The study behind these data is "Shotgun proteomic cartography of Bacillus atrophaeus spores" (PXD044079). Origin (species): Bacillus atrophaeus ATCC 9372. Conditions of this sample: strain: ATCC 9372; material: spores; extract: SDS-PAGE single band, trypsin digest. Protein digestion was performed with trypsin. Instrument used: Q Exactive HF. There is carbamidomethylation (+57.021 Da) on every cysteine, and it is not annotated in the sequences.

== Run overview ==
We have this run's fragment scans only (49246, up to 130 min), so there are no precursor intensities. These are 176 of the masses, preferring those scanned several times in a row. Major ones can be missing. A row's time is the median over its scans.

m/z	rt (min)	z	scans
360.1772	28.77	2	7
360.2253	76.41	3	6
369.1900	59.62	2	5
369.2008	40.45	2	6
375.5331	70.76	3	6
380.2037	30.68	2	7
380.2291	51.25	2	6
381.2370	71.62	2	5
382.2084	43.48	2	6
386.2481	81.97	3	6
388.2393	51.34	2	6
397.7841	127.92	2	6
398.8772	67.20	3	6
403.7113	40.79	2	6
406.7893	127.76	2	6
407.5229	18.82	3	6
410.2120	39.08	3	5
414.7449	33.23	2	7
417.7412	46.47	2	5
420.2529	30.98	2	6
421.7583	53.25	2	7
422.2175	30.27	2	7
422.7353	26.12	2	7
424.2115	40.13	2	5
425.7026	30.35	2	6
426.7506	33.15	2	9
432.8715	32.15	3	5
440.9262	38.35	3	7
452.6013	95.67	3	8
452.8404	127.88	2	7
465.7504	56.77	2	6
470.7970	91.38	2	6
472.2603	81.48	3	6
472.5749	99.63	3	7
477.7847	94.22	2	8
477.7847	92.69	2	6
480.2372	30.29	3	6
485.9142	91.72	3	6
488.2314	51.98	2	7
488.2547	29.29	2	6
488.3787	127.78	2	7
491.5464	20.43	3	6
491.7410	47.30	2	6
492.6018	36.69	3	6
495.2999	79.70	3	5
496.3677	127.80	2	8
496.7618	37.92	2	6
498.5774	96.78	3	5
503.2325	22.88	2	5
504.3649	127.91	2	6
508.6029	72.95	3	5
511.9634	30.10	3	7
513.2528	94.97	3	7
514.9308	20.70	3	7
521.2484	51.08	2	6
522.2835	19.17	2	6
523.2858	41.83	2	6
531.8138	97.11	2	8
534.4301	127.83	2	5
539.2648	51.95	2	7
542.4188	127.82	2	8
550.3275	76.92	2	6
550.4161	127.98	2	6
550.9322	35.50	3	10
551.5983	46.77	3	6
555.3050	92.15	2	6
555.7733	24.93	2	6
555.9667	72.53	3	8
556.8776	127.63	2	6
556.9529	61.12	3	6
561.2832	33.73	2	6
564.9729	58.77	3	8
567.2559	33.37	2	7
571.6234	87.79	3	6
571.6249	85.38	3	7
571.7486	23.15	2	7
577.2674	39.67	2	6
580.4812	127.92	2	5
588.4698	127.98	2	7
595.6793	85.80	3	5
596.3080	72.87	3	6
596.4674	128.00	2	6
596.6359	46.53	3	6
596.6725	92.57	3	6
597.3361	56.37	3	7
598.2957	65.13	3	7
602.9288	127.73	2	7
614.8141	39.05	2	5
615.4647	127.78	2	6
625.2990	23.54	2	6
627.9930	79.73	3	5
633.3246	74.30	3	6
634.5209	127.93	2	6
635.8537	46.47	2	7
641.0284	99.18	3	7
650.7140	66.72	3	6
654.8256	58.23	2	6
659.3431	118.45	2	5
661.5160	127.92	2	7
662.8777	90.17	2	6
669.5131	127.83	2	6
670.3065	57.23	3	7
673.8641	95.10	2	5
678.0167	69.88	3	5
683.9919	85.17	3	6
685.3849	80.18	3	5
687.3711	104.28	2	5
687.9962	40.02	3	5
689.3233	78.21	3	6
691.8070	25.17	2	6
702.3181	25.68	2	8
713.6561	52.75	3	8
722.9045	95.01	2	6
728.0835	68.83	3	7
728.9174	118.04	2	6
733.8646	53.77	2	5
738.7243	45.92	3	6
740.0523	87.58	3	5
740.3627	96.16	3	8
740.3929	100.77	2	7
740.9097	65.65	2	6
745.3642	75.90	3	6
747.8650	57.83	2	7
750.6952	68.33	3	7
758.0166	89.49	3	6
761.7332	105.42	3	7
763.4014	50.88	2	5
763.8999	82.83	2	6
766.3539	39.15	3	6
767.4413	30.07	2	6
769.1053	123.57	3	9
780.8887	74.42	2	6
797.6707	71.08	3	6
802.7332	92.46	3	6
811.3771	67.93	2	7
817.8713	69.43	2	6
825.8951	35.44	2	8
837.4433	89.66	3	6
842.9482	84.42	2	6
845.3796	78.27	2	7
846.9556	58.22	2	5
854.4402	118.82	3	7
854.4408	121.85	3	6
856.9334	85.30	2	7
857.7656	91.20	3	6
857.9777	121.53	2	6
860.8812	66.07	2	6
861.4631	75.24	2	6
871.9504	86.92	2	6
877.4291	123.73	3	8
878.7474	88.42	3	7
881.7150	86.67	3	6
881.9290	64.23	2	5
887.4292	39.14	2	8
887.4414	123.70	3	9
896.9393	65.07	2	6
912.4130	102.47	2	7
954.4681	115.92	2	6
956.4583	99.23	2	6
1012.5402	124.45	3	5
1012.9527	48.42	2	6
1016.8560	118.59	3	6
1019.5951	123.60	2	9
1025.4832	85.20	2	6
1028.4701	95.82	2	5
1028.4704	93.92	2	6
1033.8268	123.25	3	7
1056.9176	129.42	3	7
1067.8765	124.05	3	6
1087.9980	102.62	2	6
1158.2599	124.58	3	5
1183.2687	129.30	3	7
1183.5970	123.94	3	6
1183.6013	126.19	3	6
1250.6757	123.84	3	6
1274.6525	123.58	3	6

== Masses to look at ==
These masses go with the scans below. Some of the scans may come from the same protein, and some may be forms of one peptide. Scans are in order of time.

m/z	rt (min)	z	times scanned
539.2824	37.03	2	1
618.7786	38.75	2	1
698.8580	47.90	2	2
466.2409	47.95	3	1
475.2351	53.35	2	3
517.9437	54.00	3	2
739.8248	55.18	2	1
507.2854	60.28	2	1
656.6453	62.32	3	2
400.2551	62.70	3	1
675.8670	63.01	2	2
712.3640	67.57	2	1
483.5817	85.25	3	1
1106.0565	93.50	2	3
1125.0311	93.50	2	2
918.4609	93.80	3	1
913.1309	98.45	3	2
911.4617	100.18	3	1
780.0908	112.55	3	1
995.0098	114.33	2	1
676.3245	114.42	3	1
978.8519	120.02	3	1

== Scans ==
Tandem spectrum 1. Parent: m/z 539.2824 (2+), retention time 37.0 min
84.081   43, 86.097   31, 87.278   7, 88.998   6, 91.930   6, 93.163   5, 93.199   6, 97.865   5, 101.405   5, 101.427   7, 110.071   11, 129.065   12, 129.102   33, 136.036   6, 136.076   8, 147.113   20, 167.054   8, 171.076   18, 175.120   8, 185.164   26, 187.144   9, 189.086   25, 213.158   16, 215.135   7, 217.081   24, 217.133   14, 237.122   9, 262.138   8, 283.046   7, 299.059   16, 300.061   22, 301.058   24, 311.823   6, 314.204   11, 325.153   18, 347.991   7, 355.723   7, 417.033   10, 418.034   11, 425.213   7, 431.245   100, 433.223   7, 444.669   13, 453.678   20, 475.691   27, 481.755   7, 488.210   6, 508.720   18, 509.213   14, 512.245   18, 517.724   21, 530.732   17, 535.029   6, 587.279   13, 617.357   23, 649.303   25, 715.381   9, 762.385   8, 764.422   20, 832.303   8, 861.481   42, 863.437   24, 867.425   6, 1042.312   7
Sequence: TDPFENVKK (very strong, 98%)
Marked peaks:
  84.081 immonium K-NH3
  129.102 y1-H2O+
  147.113 y1+
  189.086 a2+
  217.081 b2+
  431.245 y7++
  488.210 internal PFEN
  587.279 internal PFENV
  617.357 y5+
  764.422 y6+
  861.481 y7+

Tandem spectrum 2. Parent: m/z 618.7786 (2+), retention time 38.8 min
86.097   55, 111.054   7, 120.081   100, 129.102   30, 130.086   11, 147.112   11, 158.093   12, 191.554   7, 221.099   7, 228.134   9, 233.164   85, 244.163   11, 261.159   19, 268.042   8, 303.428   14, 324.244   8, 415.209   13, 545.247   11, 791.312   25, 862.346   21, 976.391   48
Sequence: FLNACTDHMK (very strong, 99%)
Marked peaks:
  86.097 immonium L/I
  120.081 immonium F
  129.102 y1-H2O+
  130.086 y1-NH3+
  147.112 y1+
  228.134 internal LN
  233.164 a2+
  261.159 b2+
  415.209 y3+
  545.247 y9++
  791.312 y6+
  862.346 y7+
  976.391 y8+

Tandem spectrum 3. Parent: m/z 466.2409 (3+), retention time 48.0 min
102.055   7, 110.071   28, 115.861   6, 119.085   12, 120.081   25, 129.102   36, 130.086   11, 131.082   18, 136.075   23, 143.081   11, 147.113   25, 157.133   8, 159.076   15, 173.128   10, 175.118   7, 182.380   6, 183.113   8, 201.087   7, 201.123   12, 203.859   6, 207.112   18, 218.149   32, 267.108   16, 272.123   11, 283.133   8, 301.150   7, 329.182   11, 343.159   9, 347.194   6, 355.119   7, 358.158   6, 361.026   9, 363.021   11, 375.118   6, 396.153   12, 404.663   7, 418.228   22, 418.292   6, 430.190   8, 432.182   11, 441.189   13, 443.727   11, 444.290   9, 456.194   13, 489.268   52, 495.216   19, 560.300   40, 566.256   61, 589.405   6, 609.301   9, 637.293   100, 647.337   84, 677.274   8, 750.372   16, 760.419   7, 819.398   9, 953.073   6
Sequence: HEEVAALSAAAEAK (very strong, 99%)
Marked peaks:
  102.055 immonium E
  110.071 immonium H
  129.102 y1-H2O+
  130.086 y1-NH3+
  131.082 internal SA-CO
  143.081 internal AA
  147.113 y1+
  159.076 internal SA
  201.087 internal AE
  201.123 y2-NH3+
  218.149 y2+
  267.108 b2+
  272.123 internal AAE
  301.150 internal SAAA
  329.182 y3-H2O+
  343.159 internal AAAE
  347.194 y3+
  358.158 internal EEV
  396.153 b3+
  418.228 y4+
  489.268 y5+
  495.216 b4+
  560.300 y6+
  566.256 b5+
  609.301 a6+
  637.293 b6+
  647.337 y7+
  750.372 b7+
  760.419 y8+
  819.398 b8-H2O+

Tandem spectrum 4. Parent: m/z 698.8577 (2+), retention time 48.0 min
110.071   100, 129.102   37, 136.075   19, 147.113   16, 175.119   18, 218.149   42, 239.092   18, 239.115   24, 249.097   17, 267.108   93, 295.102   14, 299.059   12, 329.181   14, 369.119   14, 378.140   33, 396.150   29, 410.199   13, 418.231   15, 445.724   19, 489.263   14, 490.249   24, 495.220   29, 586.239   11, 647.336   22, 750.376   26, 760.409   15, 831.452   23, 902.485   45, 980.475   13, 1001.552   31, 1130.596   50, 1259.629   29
The same neutral mass as scan 3, in a different charge state and at about the same time. Shared peaks include scan 3's b4+, b7+, y1+, y2+, y4+, y5+, y7+ and y8+.
Sequence: HEEVAALSAAAEAK (very strong, 99%)
Marked peaks:
  110.071 immonium H
  129.102 y1-H2O+
  147.113 y1+
  218.149 y2+
  239.115 a2+
  249.097 b2-H2O+
  267.108 b2+
  329.181 y3-H2O+
  378.140 b3-H2O+
  396.150 b3+
  410.199 b8-H2O++
  418.231 y4+
  445.724 b9-H2O++
  489.263 y5+
  490.249 b10++
  495.220 b4+
  647.336 y7+
  750.376 b7+
  760.409 y8+
  831.452 y9+
  902.485 y10+
  1001.552 y11+
  1130.596 y12+
  1259.629 y13+

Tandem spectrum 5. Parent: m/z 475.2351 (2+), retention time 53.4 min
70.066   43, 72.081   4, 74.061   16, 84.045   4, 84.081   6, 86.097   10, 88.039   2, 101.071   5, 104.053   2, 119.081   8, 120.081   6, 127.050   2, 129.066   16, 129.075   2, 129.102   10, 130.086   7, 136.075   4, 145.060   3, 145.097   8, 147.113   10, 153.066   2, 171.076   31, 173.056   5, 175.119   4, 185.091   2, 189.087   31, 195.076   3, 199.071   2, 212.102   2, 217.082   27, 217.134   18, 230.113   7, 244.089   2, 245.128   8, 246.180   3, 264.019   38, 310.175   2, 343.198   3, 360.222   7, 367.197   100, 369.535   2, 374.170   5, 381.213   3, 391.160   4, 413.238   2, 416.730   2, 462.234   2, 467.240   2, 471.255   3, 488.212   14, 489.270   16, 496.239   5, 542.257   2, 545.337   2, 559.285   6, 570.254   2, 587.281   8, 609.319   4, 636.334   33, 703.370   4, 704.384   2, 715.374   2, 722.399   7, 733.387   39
Relative to scan 1, the neutral mass is about 128.09 Da lighter. The peaks in common include that scan's b2+ and y1+. Shifted by that mass, divided by the ion's charge: that scan's y5+ to 489.270 (y4+ here), y6+ to 636.334 (y5+ here), y7+ to 733.387 (y6+ here), y7++ to 367.197 (y6++ here).
Sequence: TDPFENVK (very strong, 99%)
Marked peaks:
  70.066 immonium P
  72.081 immonium V
  74.061 a1+
  84.045 immonium E-H2O
  84.081 immonium K-NH3
  88.039 immonium D
  120.081 immonium F
  129.102 y1-H2O+
  130.086 y1-NH3+
  147.113 y1+
  189.087 a2+
  199.071 b2-H2O+
  217.082 b2+
  217.134 internal PF-CO
  245.128 internal PF
  246.180 y2+
  343.198 y3-NH3+
  360.222 y3+
  367.197 y6++
  374.170 internal PFE
  391.160 internal FEN
  471.255 y4-H2O+
  488.212 internal PFEN
  489.270 y4+
  587.281 internal PFENV
  636.334 y5+
  715.374 y6-H2O+
  733.387 y6+

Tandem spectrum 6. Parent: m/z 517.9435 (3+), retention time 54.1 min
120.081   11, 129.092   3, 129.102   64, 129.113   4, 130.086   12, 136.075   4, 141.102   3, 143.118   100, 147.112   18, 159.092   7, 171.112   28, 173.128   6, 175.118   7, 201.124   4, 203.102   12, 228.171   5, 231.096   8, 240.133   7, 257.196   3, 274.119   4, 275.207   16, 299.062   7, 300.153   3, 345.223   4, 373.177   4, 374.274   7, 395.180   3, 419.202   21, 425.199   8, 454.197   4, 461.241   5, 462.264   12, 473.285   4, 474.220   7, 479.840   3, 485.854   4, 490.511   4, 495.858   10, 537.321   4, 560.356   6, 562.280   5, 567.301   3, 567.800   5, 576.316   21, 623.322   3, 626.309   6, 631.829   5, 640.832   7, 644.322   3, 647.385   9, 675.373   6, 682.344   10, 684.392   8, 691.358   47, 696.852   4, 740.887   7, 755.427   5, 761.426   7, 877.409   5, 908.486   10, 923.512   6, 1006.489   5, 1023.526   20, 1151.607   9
Sequence: AVTEKDFNSWVKK (very strong, 99%)
Marked peaks:
  120.081 immonium F
  129.102 y1-H2O+
  130.086 y1-NH3+
  143.118 a2+
  147.112 y1+
  159.092 immonium W
  171.112 b2+
  173.128 internal VT-CO
  201.124 internal VT
  203.102 internal TE-CO
  228.171 internal VK
  231.096 internal TE
  257.196 y2-H2O+
  274.119 internal SW
  275.207 y2+
  374.274 y3+
  461.241 y11+++
  474.220 internal TEKD
  560.356 y4+
  567.301 y9-H2O++
  567.800 y9-NH3++
  576.316 y9++
  626.309 b6-H2O+
  631.829 y10-H2O++
  640.832 y10++
  644.322 b6+
  647.385 y5+
  682.344 y11-H2O++
  691.358 y11++
  740.887 y12++
  761.426 y6+
  908.486 y7+
  1006.489 y8-NH3+
  1023.526 y8+
  1151.607 y9+

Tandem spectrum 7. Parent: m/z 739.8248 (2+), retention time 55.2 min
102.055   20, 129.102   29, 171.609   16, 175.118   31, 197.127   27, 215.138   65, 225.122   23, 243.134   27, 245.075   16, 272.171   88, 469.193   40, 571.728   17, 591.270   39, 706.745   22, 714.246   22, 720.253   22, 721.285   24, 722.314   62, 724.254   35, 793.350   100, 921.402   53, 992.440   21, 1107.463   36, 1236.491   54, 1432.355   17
Sequence: ELEDAQAMTEGER (very strong, 99%)
Marked peaks:
  102.055 a1+
  175.118 y1+
  215.138 a2+
  225.122 b2-H2O+
  243.134 b2+
  245.075 internal ED
  469.193 b4-H2O+
  591.270 y5+
  722.314 y6+
  793.350 y7+
  921.402 y8+
  992.440 y9+
  1107.463 y10+

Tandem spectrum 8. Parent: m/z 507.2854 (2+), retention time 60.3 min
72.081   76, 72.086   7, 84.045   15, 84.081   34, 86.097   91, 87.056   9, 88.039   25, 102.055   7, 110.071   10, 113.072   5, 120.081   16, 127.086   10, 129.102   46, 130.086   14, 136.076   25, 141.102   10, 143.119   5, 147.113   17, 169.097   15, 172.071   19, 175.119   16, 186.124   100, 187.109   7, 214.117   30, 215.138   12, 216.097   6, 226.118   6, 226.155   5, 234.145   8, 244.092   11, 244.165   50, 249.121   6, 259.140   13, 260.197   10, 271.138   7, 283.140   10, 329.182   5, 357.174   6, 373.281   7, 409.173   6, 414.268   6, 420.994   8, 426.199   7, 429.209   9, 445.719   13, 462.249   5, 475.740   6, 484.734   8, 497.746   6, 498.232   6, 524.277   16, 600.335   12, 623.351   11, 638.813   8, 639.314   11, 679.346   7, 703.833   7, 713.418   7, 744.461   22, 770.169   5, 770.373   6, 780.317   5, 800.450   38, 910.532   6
Sequence: NVSIGEGIPK (very strong, 99%)
Marked peaks:
  72.081 immonium V
  84.045 immonium E-H2O
  84.081 immonium K-NH3
  86.097 immonium L/I
  87.056 a1+
  102.055 immonium E
  129.102 y1-H2O+
  130.086 y1-NH3+
  147.113 y1+
  169.097 internal VS-H2O
  186.124 a2+
  187.109 internal VS
  214.117 b2+
  226.155 y2-H2O+
  244.092 internal GEG
  244.165 y2+
  283.140 b3-H2O+
  357.174 internal IGEG
  414.268 y4+
  600.335 y6+
  639.314 b7-H2O+
  713.418 y7+
  800.450 y8+

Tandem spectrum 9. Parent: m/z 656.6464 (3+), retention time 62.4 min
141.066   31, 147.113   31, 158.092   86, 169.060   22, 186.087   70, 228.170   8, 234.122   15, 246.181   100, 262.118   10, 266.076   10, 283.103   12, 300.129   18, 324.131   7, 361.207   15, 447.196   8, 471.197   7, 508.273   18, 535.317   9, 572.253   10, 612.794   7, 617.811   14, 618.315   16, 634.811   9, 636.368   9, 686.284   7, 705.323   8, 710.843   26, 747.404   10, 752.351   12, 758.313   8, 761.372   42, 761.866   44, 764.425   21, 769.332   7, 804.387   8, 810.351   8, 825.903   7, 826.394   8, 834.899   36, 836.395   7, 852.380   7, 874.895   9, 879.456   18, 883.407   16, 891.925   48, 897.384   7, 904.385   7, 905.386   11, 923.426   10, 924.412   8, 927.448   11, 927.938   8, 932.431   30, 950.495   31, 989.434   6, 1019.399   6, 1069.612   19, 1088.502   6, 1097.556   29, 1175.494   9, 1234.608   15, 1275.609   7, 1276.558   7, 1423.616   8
Sequence: NANFTGEHFADQKFDVK (very strong, 99%)
Marked peaks:
  147.113 y1+
  158.092 a2+
  169.060 b2-NH3+
  186.087 b2+
  228.170 y2-H2O+
  234.122 internal NF-CO
  246.181 y2+
  262.118 internal NF
  283.103 b3-NH3+
  300.129 b3+
  324.131 internal GEH
  361.207 y3+
  447.196 b4+
  471.197 internal GEHF
  508.273 y4+
  617.811 y10++
  618.315 y10++ 13C
  636.368 y5+
  710.843 y12++
  747.404 y6-NH3+
  752.351 y13-H2O++
  761.372 y13++
  764.425 y6+
  825.903 y14-H2O++
  826.394 y14-NH3++
  834.899 y14++
  879.456 y7+
  883.407 y15-NH3++
  891.925 y15++
  927.448 y16++
  950.495 y8+
  1097.556 y9+
  1234.608 y10+

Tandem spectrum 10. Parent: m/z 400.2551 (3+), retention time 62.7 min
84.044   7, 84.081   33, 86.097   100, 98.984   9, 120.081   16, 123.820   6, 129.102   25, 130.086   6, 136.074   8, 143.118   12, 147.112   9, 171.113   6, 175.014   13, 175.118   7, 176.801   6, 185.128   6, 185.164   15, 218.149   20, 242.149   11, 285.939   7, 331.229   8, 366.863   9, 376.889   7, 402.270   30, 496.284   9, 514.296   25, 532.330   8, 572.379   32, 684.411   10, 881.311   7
Sequence: KLGGTGLGLAIAK (very strong, 99%)
Marked peaks:
  84.081 immonium K-NH3
  86.097 immonium L/I
  129.102 y1-H2O+
  130.086 y1-NH3+
  143.118 internal LG-CO
  147.112 y1+
  171.113 internal LG
  185.128 internal LA
  218.149 y2+
  242.149 internal GLA
  331.229 y3+
  402.270 y4+
  496.284 b6-H2O+
  514.296 b6+
  572.379 y6+

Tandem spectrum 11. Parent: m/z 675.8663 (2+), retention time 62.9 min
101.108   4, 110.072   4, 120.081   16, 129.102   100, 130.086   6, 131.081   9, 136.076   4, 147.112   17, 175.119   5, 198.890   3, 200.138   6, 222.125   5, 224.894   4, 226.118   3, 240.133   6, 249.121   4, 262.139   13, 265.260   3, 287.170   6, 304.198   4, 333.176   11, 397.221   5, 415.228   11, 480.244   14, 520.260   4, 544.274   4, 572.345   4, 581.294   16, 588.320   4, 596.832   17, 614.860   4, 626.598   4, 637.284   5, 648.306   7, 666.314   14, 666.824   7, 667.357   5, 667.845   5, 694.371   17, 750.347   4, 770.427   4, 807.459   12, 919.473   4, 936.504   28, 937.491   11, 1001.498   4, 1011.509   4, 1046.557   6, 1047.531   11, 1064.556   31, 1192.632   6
Sequence: SAKQELLTFADK (very strong, 99%)
Marked peaks:
  101.108 immonium K
  120.081 immonium F
  129.102 y1-H2O+
  130.086 y1-NH3+
  131.081 a2+
  147.112 y1+
  200.138 internal AK
  249.121 internal TF
  262.139 y2+
  287.170 b3+
  333.176 y3+
  397.221 b4-H2O+
  415.228 b4+
  480.244 y4+
  544.274 b5+
  581.294 y5+
  588.320 y10-NH3++
  596.832 y10++
  667.357 precursor-NH3++
  694.371 y6+
  770.427 b7+
  807.459 y7+
  919.473 y8-NH3+
  936.504 y8+
  1046.557 y9-H2O+
  1047.531 y9-NH3+
  1064.556 y9+

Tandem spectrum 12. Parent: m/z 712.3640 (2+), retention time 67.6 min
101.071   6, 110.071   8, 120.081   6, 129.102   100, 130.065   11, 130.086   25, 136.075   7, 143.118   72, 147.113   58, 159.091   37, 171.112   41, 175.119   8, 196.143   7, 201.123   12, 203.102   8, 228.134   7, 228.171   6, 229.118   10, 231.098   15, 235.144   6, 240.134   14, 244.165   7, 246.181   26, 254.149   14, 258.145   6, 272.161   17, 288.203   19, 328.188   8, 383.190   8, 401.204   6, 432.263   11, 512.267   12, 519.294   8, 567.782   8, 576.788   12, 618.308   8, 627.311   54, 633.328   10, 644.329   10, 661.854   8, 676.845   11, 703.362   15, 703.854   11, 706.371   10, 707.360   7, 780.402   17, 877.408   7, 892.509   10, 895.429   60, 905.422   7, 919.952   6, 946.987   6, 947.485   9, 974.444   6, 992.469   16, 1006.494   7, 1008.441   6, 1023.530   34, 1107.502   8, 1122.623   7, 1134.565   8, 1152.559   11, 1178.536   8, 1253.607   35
Compared with scan 6, the neutral mass is about 128.10 Da lighter. Recurring here: that scan's b2+, b6+ and y1+. Moved by the same mass: scan 6's y3+ to 246.181 (y2+ here), y4+ to 432.263 (y3+ here), y5+ to 519.294 (y4+ here), y6+ to 633.328 (y5+ here), y7+ to 780.402 (y6+ here).
Sequence: AVTEKDFNSWVK (very strong, 99%)
Marked peaks:
  120.081 immonium F
  129.102 y1-H2O+
  130.086 y1-NH3+
  143.118 a2+
  147.113 y1+
  159.091 immonium W
  171.112 b2+
  201.123 internal VT
  203.102 internal TE-CO
  228.171 y2-H2O+
  231.098 internal TE
  240.134 internal EK-H2O
  244.165 a3+
  246.181 y2+
  254.149 b3-H2O+
  258.145 internal EK
  272.161 b3+
  383.190 b4-H2O+
  401.204 b4+
  432.263 y3+
  512.267 y8++
  519.294 y4+
  567.782 y9-H2O++
  576.788 y9++
  618.308 y10-H2O++
  627.311 y10++
  633.328 y5+
  644.329 b6+
  676.845 y11++
  703.362 precursor-H2O++
  703.854 precursor-NH3++
  780.402 y6+
  877.408 y7-H2O+
  895.429 y7+
  905.422 b8+
  974.444 b9-H2O+
  992.469 b9+
  1006.494 y8-NH3+
  1023.530 y8+
  1134.565 y9-H2O+
  1152.559 y9+
  1178.536 b10+
  1253.607 y10+

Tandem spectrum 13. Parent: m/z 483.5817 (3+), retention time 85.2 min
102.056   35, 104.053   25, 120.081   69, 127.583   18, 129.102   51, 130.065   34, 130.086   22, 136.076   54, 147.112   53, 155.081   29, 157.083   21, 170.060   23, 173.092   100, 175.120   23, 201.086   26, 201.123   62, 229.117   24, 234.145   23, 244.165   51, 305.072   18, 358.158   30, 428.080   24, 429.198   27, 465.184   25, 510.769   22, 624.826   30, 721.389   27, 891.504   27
Sequence: AEDLEAVKDMISK (very strong, 99%)
Marked peaks:
  102.056 immonium E
  104.053 immonium M
  129.102 y1-H2O+
  130.086 y1-NH3+
  147.112 y1+
  173.092 a2+
  201.086 b2+
  234.145 y2+
  358.158 internal EDL
  429.198 b4+
  510.769 y9++
  624.826 y11++
  721.389 y6+
  891.504 y8+

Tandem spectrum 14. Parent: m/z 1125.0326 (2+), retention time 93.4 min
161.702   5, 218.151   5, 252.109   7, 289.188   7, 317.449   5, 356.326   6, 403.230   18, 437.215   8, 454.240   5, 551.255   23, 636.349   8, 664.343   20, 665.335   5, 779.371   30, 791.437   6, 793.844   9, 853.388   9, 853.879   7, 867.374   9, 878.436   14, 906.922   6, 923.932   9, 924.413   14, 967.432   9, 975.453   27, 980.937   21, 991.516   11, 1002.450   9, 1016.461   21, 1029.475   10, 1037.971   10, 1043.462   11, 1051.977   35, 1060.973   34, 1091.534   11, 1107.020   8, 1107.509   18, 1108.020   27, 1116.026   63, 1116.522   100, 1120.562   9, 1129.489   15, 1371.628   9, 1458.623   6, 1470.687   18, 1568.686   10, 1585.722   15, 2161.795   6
Sequence: LGEHNIDVLEGNEQFINAAK and a potassium ion in place of a proton (+37.956 Da), position not fixed by the fragments (strong, 90%)
Marked peaks:
  218.151 y2+
  252.109 internal HN
  289.188 y3+
  403.230 y4+
  437.215 b4+
  551.255 b5+
  636.349 a6+
  664.343 b6+
  779.371 b7+
  791.437 y7+
  793.844 b14++
  867.374 b15++
  878.436 b8+
  906.922 y16++
  923.932 b16++
  975.453 y17++
  980.937 b17++
  991.516 b9+
  1016.461 b18++
  1043.462 b19-NH3++
  1051.977 b19++
  1116.026 precursor-H2O++
  1116.522 precursor-NH3++
  1120.562 b10+
  1129.489 y10+
  1371.628 y12+
  1458.623 b13+
  1470.687 y13+
  1568.686 b14-H2O+
  1585.722 y14+

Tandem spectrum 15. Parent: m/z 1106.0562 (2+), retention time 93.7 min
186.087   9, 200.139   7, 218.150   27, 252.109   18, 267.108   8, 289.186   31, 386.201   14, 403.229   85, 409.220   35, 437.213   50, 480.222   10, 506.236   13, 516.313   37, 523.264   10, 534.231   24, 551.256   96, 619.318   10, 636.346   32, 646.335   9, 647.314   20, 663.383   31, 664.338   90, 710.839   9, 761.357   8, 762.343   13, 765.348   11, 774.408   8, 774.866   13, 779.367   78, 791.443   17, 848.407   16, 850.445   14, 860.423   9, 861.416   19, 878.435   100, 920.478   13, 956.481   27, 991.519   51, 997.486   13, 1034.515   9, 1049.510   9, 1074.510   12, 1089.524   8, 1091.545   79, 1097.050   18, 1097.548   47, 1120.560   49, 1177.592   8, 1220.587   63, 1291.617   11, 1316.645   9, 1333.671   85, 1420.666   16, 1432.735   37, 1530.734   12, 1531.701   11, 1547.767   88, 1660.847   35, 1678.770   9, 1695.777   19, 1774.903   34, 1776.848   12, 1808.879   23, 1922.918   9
Compared with scan 14, the neutral mass is about 37.95 Da lighter. Shared peaks include scan 14's b7+, b8+, b9+, b10+, y2+, y3+, y4+ and y7+. Moved by the same mass, divided by the ion's charge: that scan's b13+ to 1420.666, b14++ to 774.866, b15++ to 848.407, b18++ to 997.486, y10+ to 1091.545.
Sequence: LGEHNIDVLEGNEQFINAAK (very strong, 99%)
Marked peaks:
  186.087 internal NA
  200.139 y2-H2O+
  218.150 y2+
  252.109 internal HN
  267.108 internal EH
  289.186 y3+
  386.201 y4-NH3+
  403.229 y4+
  409.220 a4+
  437.213 b4+
  480.222 internal HNID
  516.313 y5+
  523.264 a5+
  534.231 b5-NH3+
  551.256 b5+
  636.346 a6+
  646.335 b6-H2O+
  647.314 b6-NH3+
  663.383 y6+
  664.338 b6+
  710.839 b13++
  761.357 b7-H2O+
  762.343 b7-NH3+
  774.408 y7-NH3+
  774.866 b14++
  779.367 b7+
  791.443 y7+
  848.407 b15++
  850.445 a8+
  860.423 b8-H2O+
  861.416 b8-NH3+
  878.435 b8+
  920.478 y8+
  956.481 y17++
  991.519 b9+
  997.486 b18++
  1034.515 y9+
  1049.510 y19++
  1074.510 y10-NH3+
  1091.545 y10+
  1097.050 precursor-H2O++
  1097.548 precursor-NH3++
  1120.560 b10+
  1177.592 b11+
  1220.587 y11+
  1291.617 b12+
  1316.645 y12-NH3+
  1333.671 y12+
  1420.666 b13+
  1432.735 y13+
  1531.701 b14-NH3+
  1547.767 y14+
  1660.847 y15+
  1678.770 b15-NH3+
  1774.903 y16+
  1808.879 b16+
  1922.918 b17+

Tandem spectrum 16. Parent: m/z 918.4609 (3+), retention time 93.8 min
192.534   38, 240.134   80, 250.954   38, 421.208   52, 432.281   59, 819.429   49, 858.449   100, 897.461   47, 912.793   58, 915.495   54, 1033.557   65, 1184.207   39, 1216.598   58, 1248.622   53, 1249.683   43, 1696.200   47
Sequence: EKYDELM[Oxidation]LPENVDKLTFSSTHLK (weak, 60%)
Marked peaks:
  240.134 b2-H2O+
  421.208 b3+
  819.429 y7+
  858.449 y15++
  912.793 precursor-NH3+++
  1033.557 y9+
  1248.622 y21++

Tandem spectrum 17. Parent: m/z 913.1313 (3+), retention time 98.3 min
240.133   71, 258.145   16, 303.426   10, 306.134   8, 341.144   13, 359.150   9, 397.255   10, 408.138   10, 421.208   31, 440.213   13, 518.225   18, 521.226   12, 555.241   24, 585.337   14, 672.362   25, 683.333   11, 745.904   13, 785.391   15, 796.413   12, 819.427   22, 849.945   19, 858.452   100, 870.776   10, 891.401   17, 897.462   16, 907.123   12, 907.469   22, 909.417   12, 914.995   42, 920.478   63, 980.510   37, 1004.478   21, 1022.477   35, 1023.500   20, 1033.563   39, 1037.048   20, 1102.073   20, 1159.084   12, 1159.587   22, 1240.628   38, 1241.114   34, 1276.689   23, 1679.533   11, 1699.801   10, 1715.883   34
Sequence: EKYDELMLPENVDKLTFSSTHLK (very strong, 99%)
Marked peaks:
  240.133 b2-H2O+
  258.145 b2+
  341.144 internal PEN
  397.255 y3+
  408.138 internal YDE
  421.208 b3+
  440.213 internal PENV
  518.225 b4-H2O+
  521.226 internal YDEL
  555.241 internal PENVD
  585.337 y5+
  672.362 y6+
  683.333 internal PENVDK
  819.427 y7+
  849.945 y15-NH3++
  858.452 y15++
  891.401 b7-H2O+
  907.123 precursor-H2O+++
  907.469 precursor-NH3+++
  909.417 b7+
  914.995 y16++
  920.478 y8+
  980.510 y17++
  1004.478 b8-H2O+
  1022.477 b8+
  1033.563 y9+
  1037.048 y18++
  1159.084 y20++
  1159.587 y20++ 13C
  1240.628 y21++
  1276.689 y11+
  1715.883 y15+

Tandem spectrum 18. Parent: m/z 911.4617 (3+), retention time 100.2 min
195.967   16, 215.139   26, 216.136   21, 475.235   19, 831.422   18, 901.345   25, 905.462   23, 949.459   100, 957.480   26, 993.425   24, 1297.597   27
Sequence: EISFVDKSYEVLASSKPYGEEVAGK (weak, 60%)
Marked peaks:
  215.139 a2+
  216.136 internal KS
  475.235 y9++
  905.462 precursor-H2O+++
  949.459 y9+
  957.480 y18++

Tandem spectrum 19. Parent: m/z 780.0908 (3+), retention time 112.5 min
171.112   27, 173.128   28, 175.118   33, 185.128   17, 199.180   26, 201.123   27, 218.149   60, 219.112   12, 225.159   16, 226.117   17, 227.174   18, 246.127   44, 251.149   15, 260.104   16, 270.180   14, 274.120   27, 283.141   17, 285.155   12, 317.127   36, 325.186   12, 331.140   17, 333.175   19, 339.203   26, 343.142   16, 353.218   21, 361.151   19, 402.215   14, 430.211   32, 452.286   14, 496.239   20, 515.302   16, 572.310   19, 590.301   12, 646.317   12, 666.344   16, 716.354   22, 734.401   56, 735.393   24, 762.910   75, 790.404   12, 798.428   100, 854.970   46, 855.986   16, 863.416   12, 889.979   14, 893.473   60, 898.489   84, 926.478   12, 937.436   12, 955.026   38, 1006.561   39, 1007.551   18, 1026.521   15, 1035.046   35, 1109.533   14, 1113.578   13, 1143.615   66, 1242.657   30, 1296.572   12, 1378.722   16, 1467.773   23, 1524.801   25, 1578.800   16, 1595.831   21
Sequence: IGVCLSIAGPGAVHLLNGLYDAK (very strong, 99%)
Marked peaks:
  171.112 b2+
  185.128 internal IA
  199.180 internal LL-CO
  201.123 y2-NH3+
  218.149 y2+
  226.117 internal AGP
  227.174 internal LL
  246.127 internal CL-CO
  251.149 internal HL
  260.104 internal VC
  270.180 b3+
  274.120 internal CL
  283.141 internal AGPG
  285.155 internal LNG
  317.127 internal GVC
  325.186 internal PGAV
  333.175 y3+
  339.203 internal IAGP
  343.142 internal CLS-H2O
  361.151 internal CLS
  402.215 a4+
  430.211 b4+
  496.239 y4+
  572.310 y10++
  666.344 y6+
  734.401 y14++
  762.910 y15++
  798.428 y16++
  854.970 y17++
  889.979 y18-NH3++
  893.473 y8+
  898.489 y18++
  955.026 y19++
  1006.561 y9+
  1026.521 y20-NH3++
  1035.046 y20++
  1143.615 y10+
  1467.773 y14+
  1524.801 y15+
  1595.831 y16+

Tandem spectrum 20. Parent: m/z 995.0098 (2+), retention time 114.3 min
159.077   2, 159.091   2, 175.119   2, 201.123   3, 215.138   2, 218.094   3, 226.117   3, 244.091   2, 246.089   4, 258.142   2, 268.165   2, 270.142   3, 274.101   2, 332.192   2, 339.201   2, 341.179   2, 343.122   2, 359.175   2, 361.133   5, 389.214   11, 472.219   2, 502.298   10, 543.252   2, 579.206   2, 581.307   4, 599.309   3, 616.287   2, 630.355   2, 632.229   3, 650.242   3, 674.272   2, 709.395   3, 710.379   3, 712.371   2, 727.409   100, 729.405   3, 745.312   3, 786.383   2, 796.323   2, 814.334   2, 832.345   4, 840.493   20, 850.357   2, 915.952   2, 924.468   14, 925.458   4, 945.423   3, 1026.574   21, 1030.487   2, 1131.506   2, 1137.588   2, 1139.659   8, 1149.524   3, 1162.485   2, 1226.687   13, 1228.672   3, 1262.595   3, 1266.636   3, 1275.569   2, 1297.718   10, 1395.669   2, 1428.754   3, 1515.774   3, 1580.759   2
Sequence: ISSADSMASLWIPQLGGQK (very strong, 99%)
Marked peaks:
  159.077 internal SA
  159.091 immonium W
  201.123 b2+
  226.117 internal PQ
  258.142 y2-NH3+
  270.142 b3-H2O+
  274.101 internal SAD
  332.192 y3+
  339.201 internal IPQ
  341.179 b4-H2O+
  361.133 internal SSAD
  389.214 y4+
  502.298 y5+
  581.307 internal PQLGGQ
  630.355 y6+
  674.272 b7-H2O+
  710.379 y7-NH3+
  727.409 y7+
  745.312 b8-H2O+
  832.345 b9-H2O+
  840.493 y8+
  850.357 b9+
  945.423 b10-H2O+
  1026.574 y9+
  1131.506 b11-H2O+
  1139.659 y10+
  1149.524 b11+
  1226.687 y11+
  1262.595 b12+
  1297.718 y12+
  1428.754 y13+

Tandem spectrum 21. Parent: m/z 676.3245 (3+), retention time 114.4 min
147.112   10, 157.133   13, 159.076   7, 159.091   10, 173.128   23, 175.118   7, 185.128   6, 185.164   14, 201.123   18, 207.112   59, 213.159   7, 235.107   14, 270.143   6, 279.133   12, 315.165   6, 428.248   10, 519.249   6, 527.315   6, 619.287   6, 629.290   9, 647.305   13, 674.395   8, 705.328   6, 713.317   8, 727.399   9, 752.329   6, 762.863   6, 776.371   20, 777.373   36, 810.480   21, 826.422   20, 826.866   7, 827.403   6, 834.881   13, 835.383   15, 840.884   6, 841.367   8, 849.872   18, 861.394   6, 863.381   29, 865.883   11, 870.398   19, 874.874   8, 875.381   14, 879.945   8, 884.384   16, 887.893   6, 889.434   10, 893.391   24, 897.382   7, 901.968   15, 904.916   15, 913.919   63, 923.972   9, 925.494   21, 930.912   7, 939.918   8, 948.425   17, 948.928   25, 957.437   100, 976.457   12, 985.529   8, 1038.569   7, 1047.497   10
Sequence: not identified

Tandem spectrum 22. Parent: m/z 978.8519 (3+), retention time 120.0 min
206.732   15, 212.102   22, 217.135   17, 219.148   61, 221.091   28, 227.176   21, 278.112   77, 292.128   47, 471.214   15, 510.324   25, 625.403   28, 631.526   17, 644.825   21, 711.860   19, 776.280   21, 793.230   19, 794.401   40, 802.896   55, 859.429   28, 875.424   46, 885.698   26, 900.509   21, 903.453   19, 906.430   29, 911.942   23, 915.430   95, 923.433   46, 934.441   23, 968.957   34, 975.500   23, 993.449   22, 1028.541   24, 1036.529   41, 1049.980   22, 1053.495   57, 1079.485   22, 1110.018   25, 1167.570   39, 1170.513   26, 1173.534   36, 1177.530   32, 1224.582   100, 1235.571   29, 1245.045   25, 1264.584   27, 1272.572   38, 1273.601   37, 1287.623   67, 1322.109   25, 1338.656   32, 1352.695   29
Sequence: YNLPITVVILNNENLGMIEYEQQVK (strong, 90%)
Marked peaks:
  278.112 b2+
  471.214 b4-NH3+
  510.324 internal PITVV
  794.401 y6+
  900.509 b8+
  906.430 y7-NH3+
  923.433 y7+
  1036.529 y8+
  1167.570 y9+
  1224.582 y10+

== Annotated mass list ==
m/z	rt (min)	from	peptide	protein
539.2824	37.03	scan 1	TDPFENVKK	Quinol oxidase subunit 2 (A0ABM5M2A7)
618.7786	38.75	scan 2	FLNACTDHMK	Pyruvate oxidase (A0ABN3ZHM6)
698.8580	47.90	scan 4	HEEVAALSAAAEAK	Pyruvate oxidase (A0ABN3ZHM6)
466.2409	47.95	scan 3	HEEVAALSAAAEAK	Pyruvate oxidase (A0ABN3ZHM6)
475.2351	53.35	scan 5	TDPFENVK	Quinol oxidase subunit 2 (A0ABM5M2A7)
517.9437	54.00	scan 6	AVTEKDFNSWVKK	Quinol oxidase subunit 2 (A0ABM5M2A7)
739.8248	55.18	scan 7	ELEDAQAMTEGER	histidine kinase (A0ABN3ZF03)
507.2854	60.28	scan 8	NVSIGEGIPK	aroD
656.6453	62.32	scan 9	NANFTGEHFADQKFDVK	Quinol oxidase subunit 2 (A0ABM5M2A7)
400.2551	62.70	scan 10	KLGGTGLGLAIAK	histidine kinase (A0ABN3ZF03)
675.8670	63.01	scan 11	SAKQELLTFADK	Pyruvate oxidase (A0ABN3ZHM6)
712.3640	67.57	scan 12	AVTEKDFNSWVK	Quinol oxidase subunit 2 (A0ABM5M2A7)
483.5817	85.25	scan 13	AEDLEAVKDMISK	aroD
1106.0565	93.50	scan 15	LGEHNIDVLEGNEQFINAAK	Trypsin (P00761) of Sus scrofa, a contaminant
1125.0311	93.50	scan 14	LGEHNIDVLEGNEQFINAAK with a potassium ion in place of a proton (+37.956 Da); the site is not settled	Trypsin (P00761) of Sus scrofa, a contaminant
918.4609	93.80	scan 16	EKYDELM[Oxidation]LPENVDKLTFSSTHLK (uncertain)	Quinol oxidase subunit 2 (A0ABM5M2A7), if the peptide is right
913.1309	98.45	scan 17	EKYDELMLPENVDKLTFSSTHLK	Quinol oxidase subunit 2 (A0ABM5M2A7)
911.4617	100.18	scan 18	EISFVDKSYEVLASSKPYGEEVAGK (uncertain)	histidine kinase (A0ABN3ZF03), if the peptide is right
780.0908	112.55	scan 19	IGVCLSIAGPGAVHLLNGLYDAK	Pyruvate oxidase (A0ABN3ZHM6)
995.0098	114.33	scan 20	ISSADSMASLWIPQLGGQK	Quinol oxidase subunit 2 (A0ABM5M2A7)
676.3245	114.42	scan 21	not assigned	-
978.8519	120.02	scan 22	YNLPITVVILNNENLGMIEYEQQVK	Pyruvate oxidase (A0ABN3ZHM6)

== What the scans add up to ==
- Scans 1, 5, 6, 9, 12, 17 and 20: 7 peptides of Quinol oxidase subunit 2 (BATR1942_17005, A0ABM5M2A7). These scans cover residues 166-184, 208-237, 248-270 and 299-307 of its 318 residues. Scan 16 may belong here too.
- Scans 2, 3, 4, 11, 19 and 22: 5 peptides of Pyruvate oxidase (BATR1942_20900, A0ABN3ZHM6). These scans cover residues 51-64, 69-91, 216-227, 333-342 and 450-474 of its 573 residues.
- Scans 7 and 10: 2 peptides of histidine kinase (BATR1942_18290, A0ABN3ZF03). These scans cover residues 250-262 and 560-572 of its 611 residues. Scan 18 may belong here too.
- Scans 8 and 13: 2 peptides of 3-dehydroquinate dehydratase (aroD, A0ABM5LYJ9). These scans cover residues 8-17 and 55-67 of its 251 residues.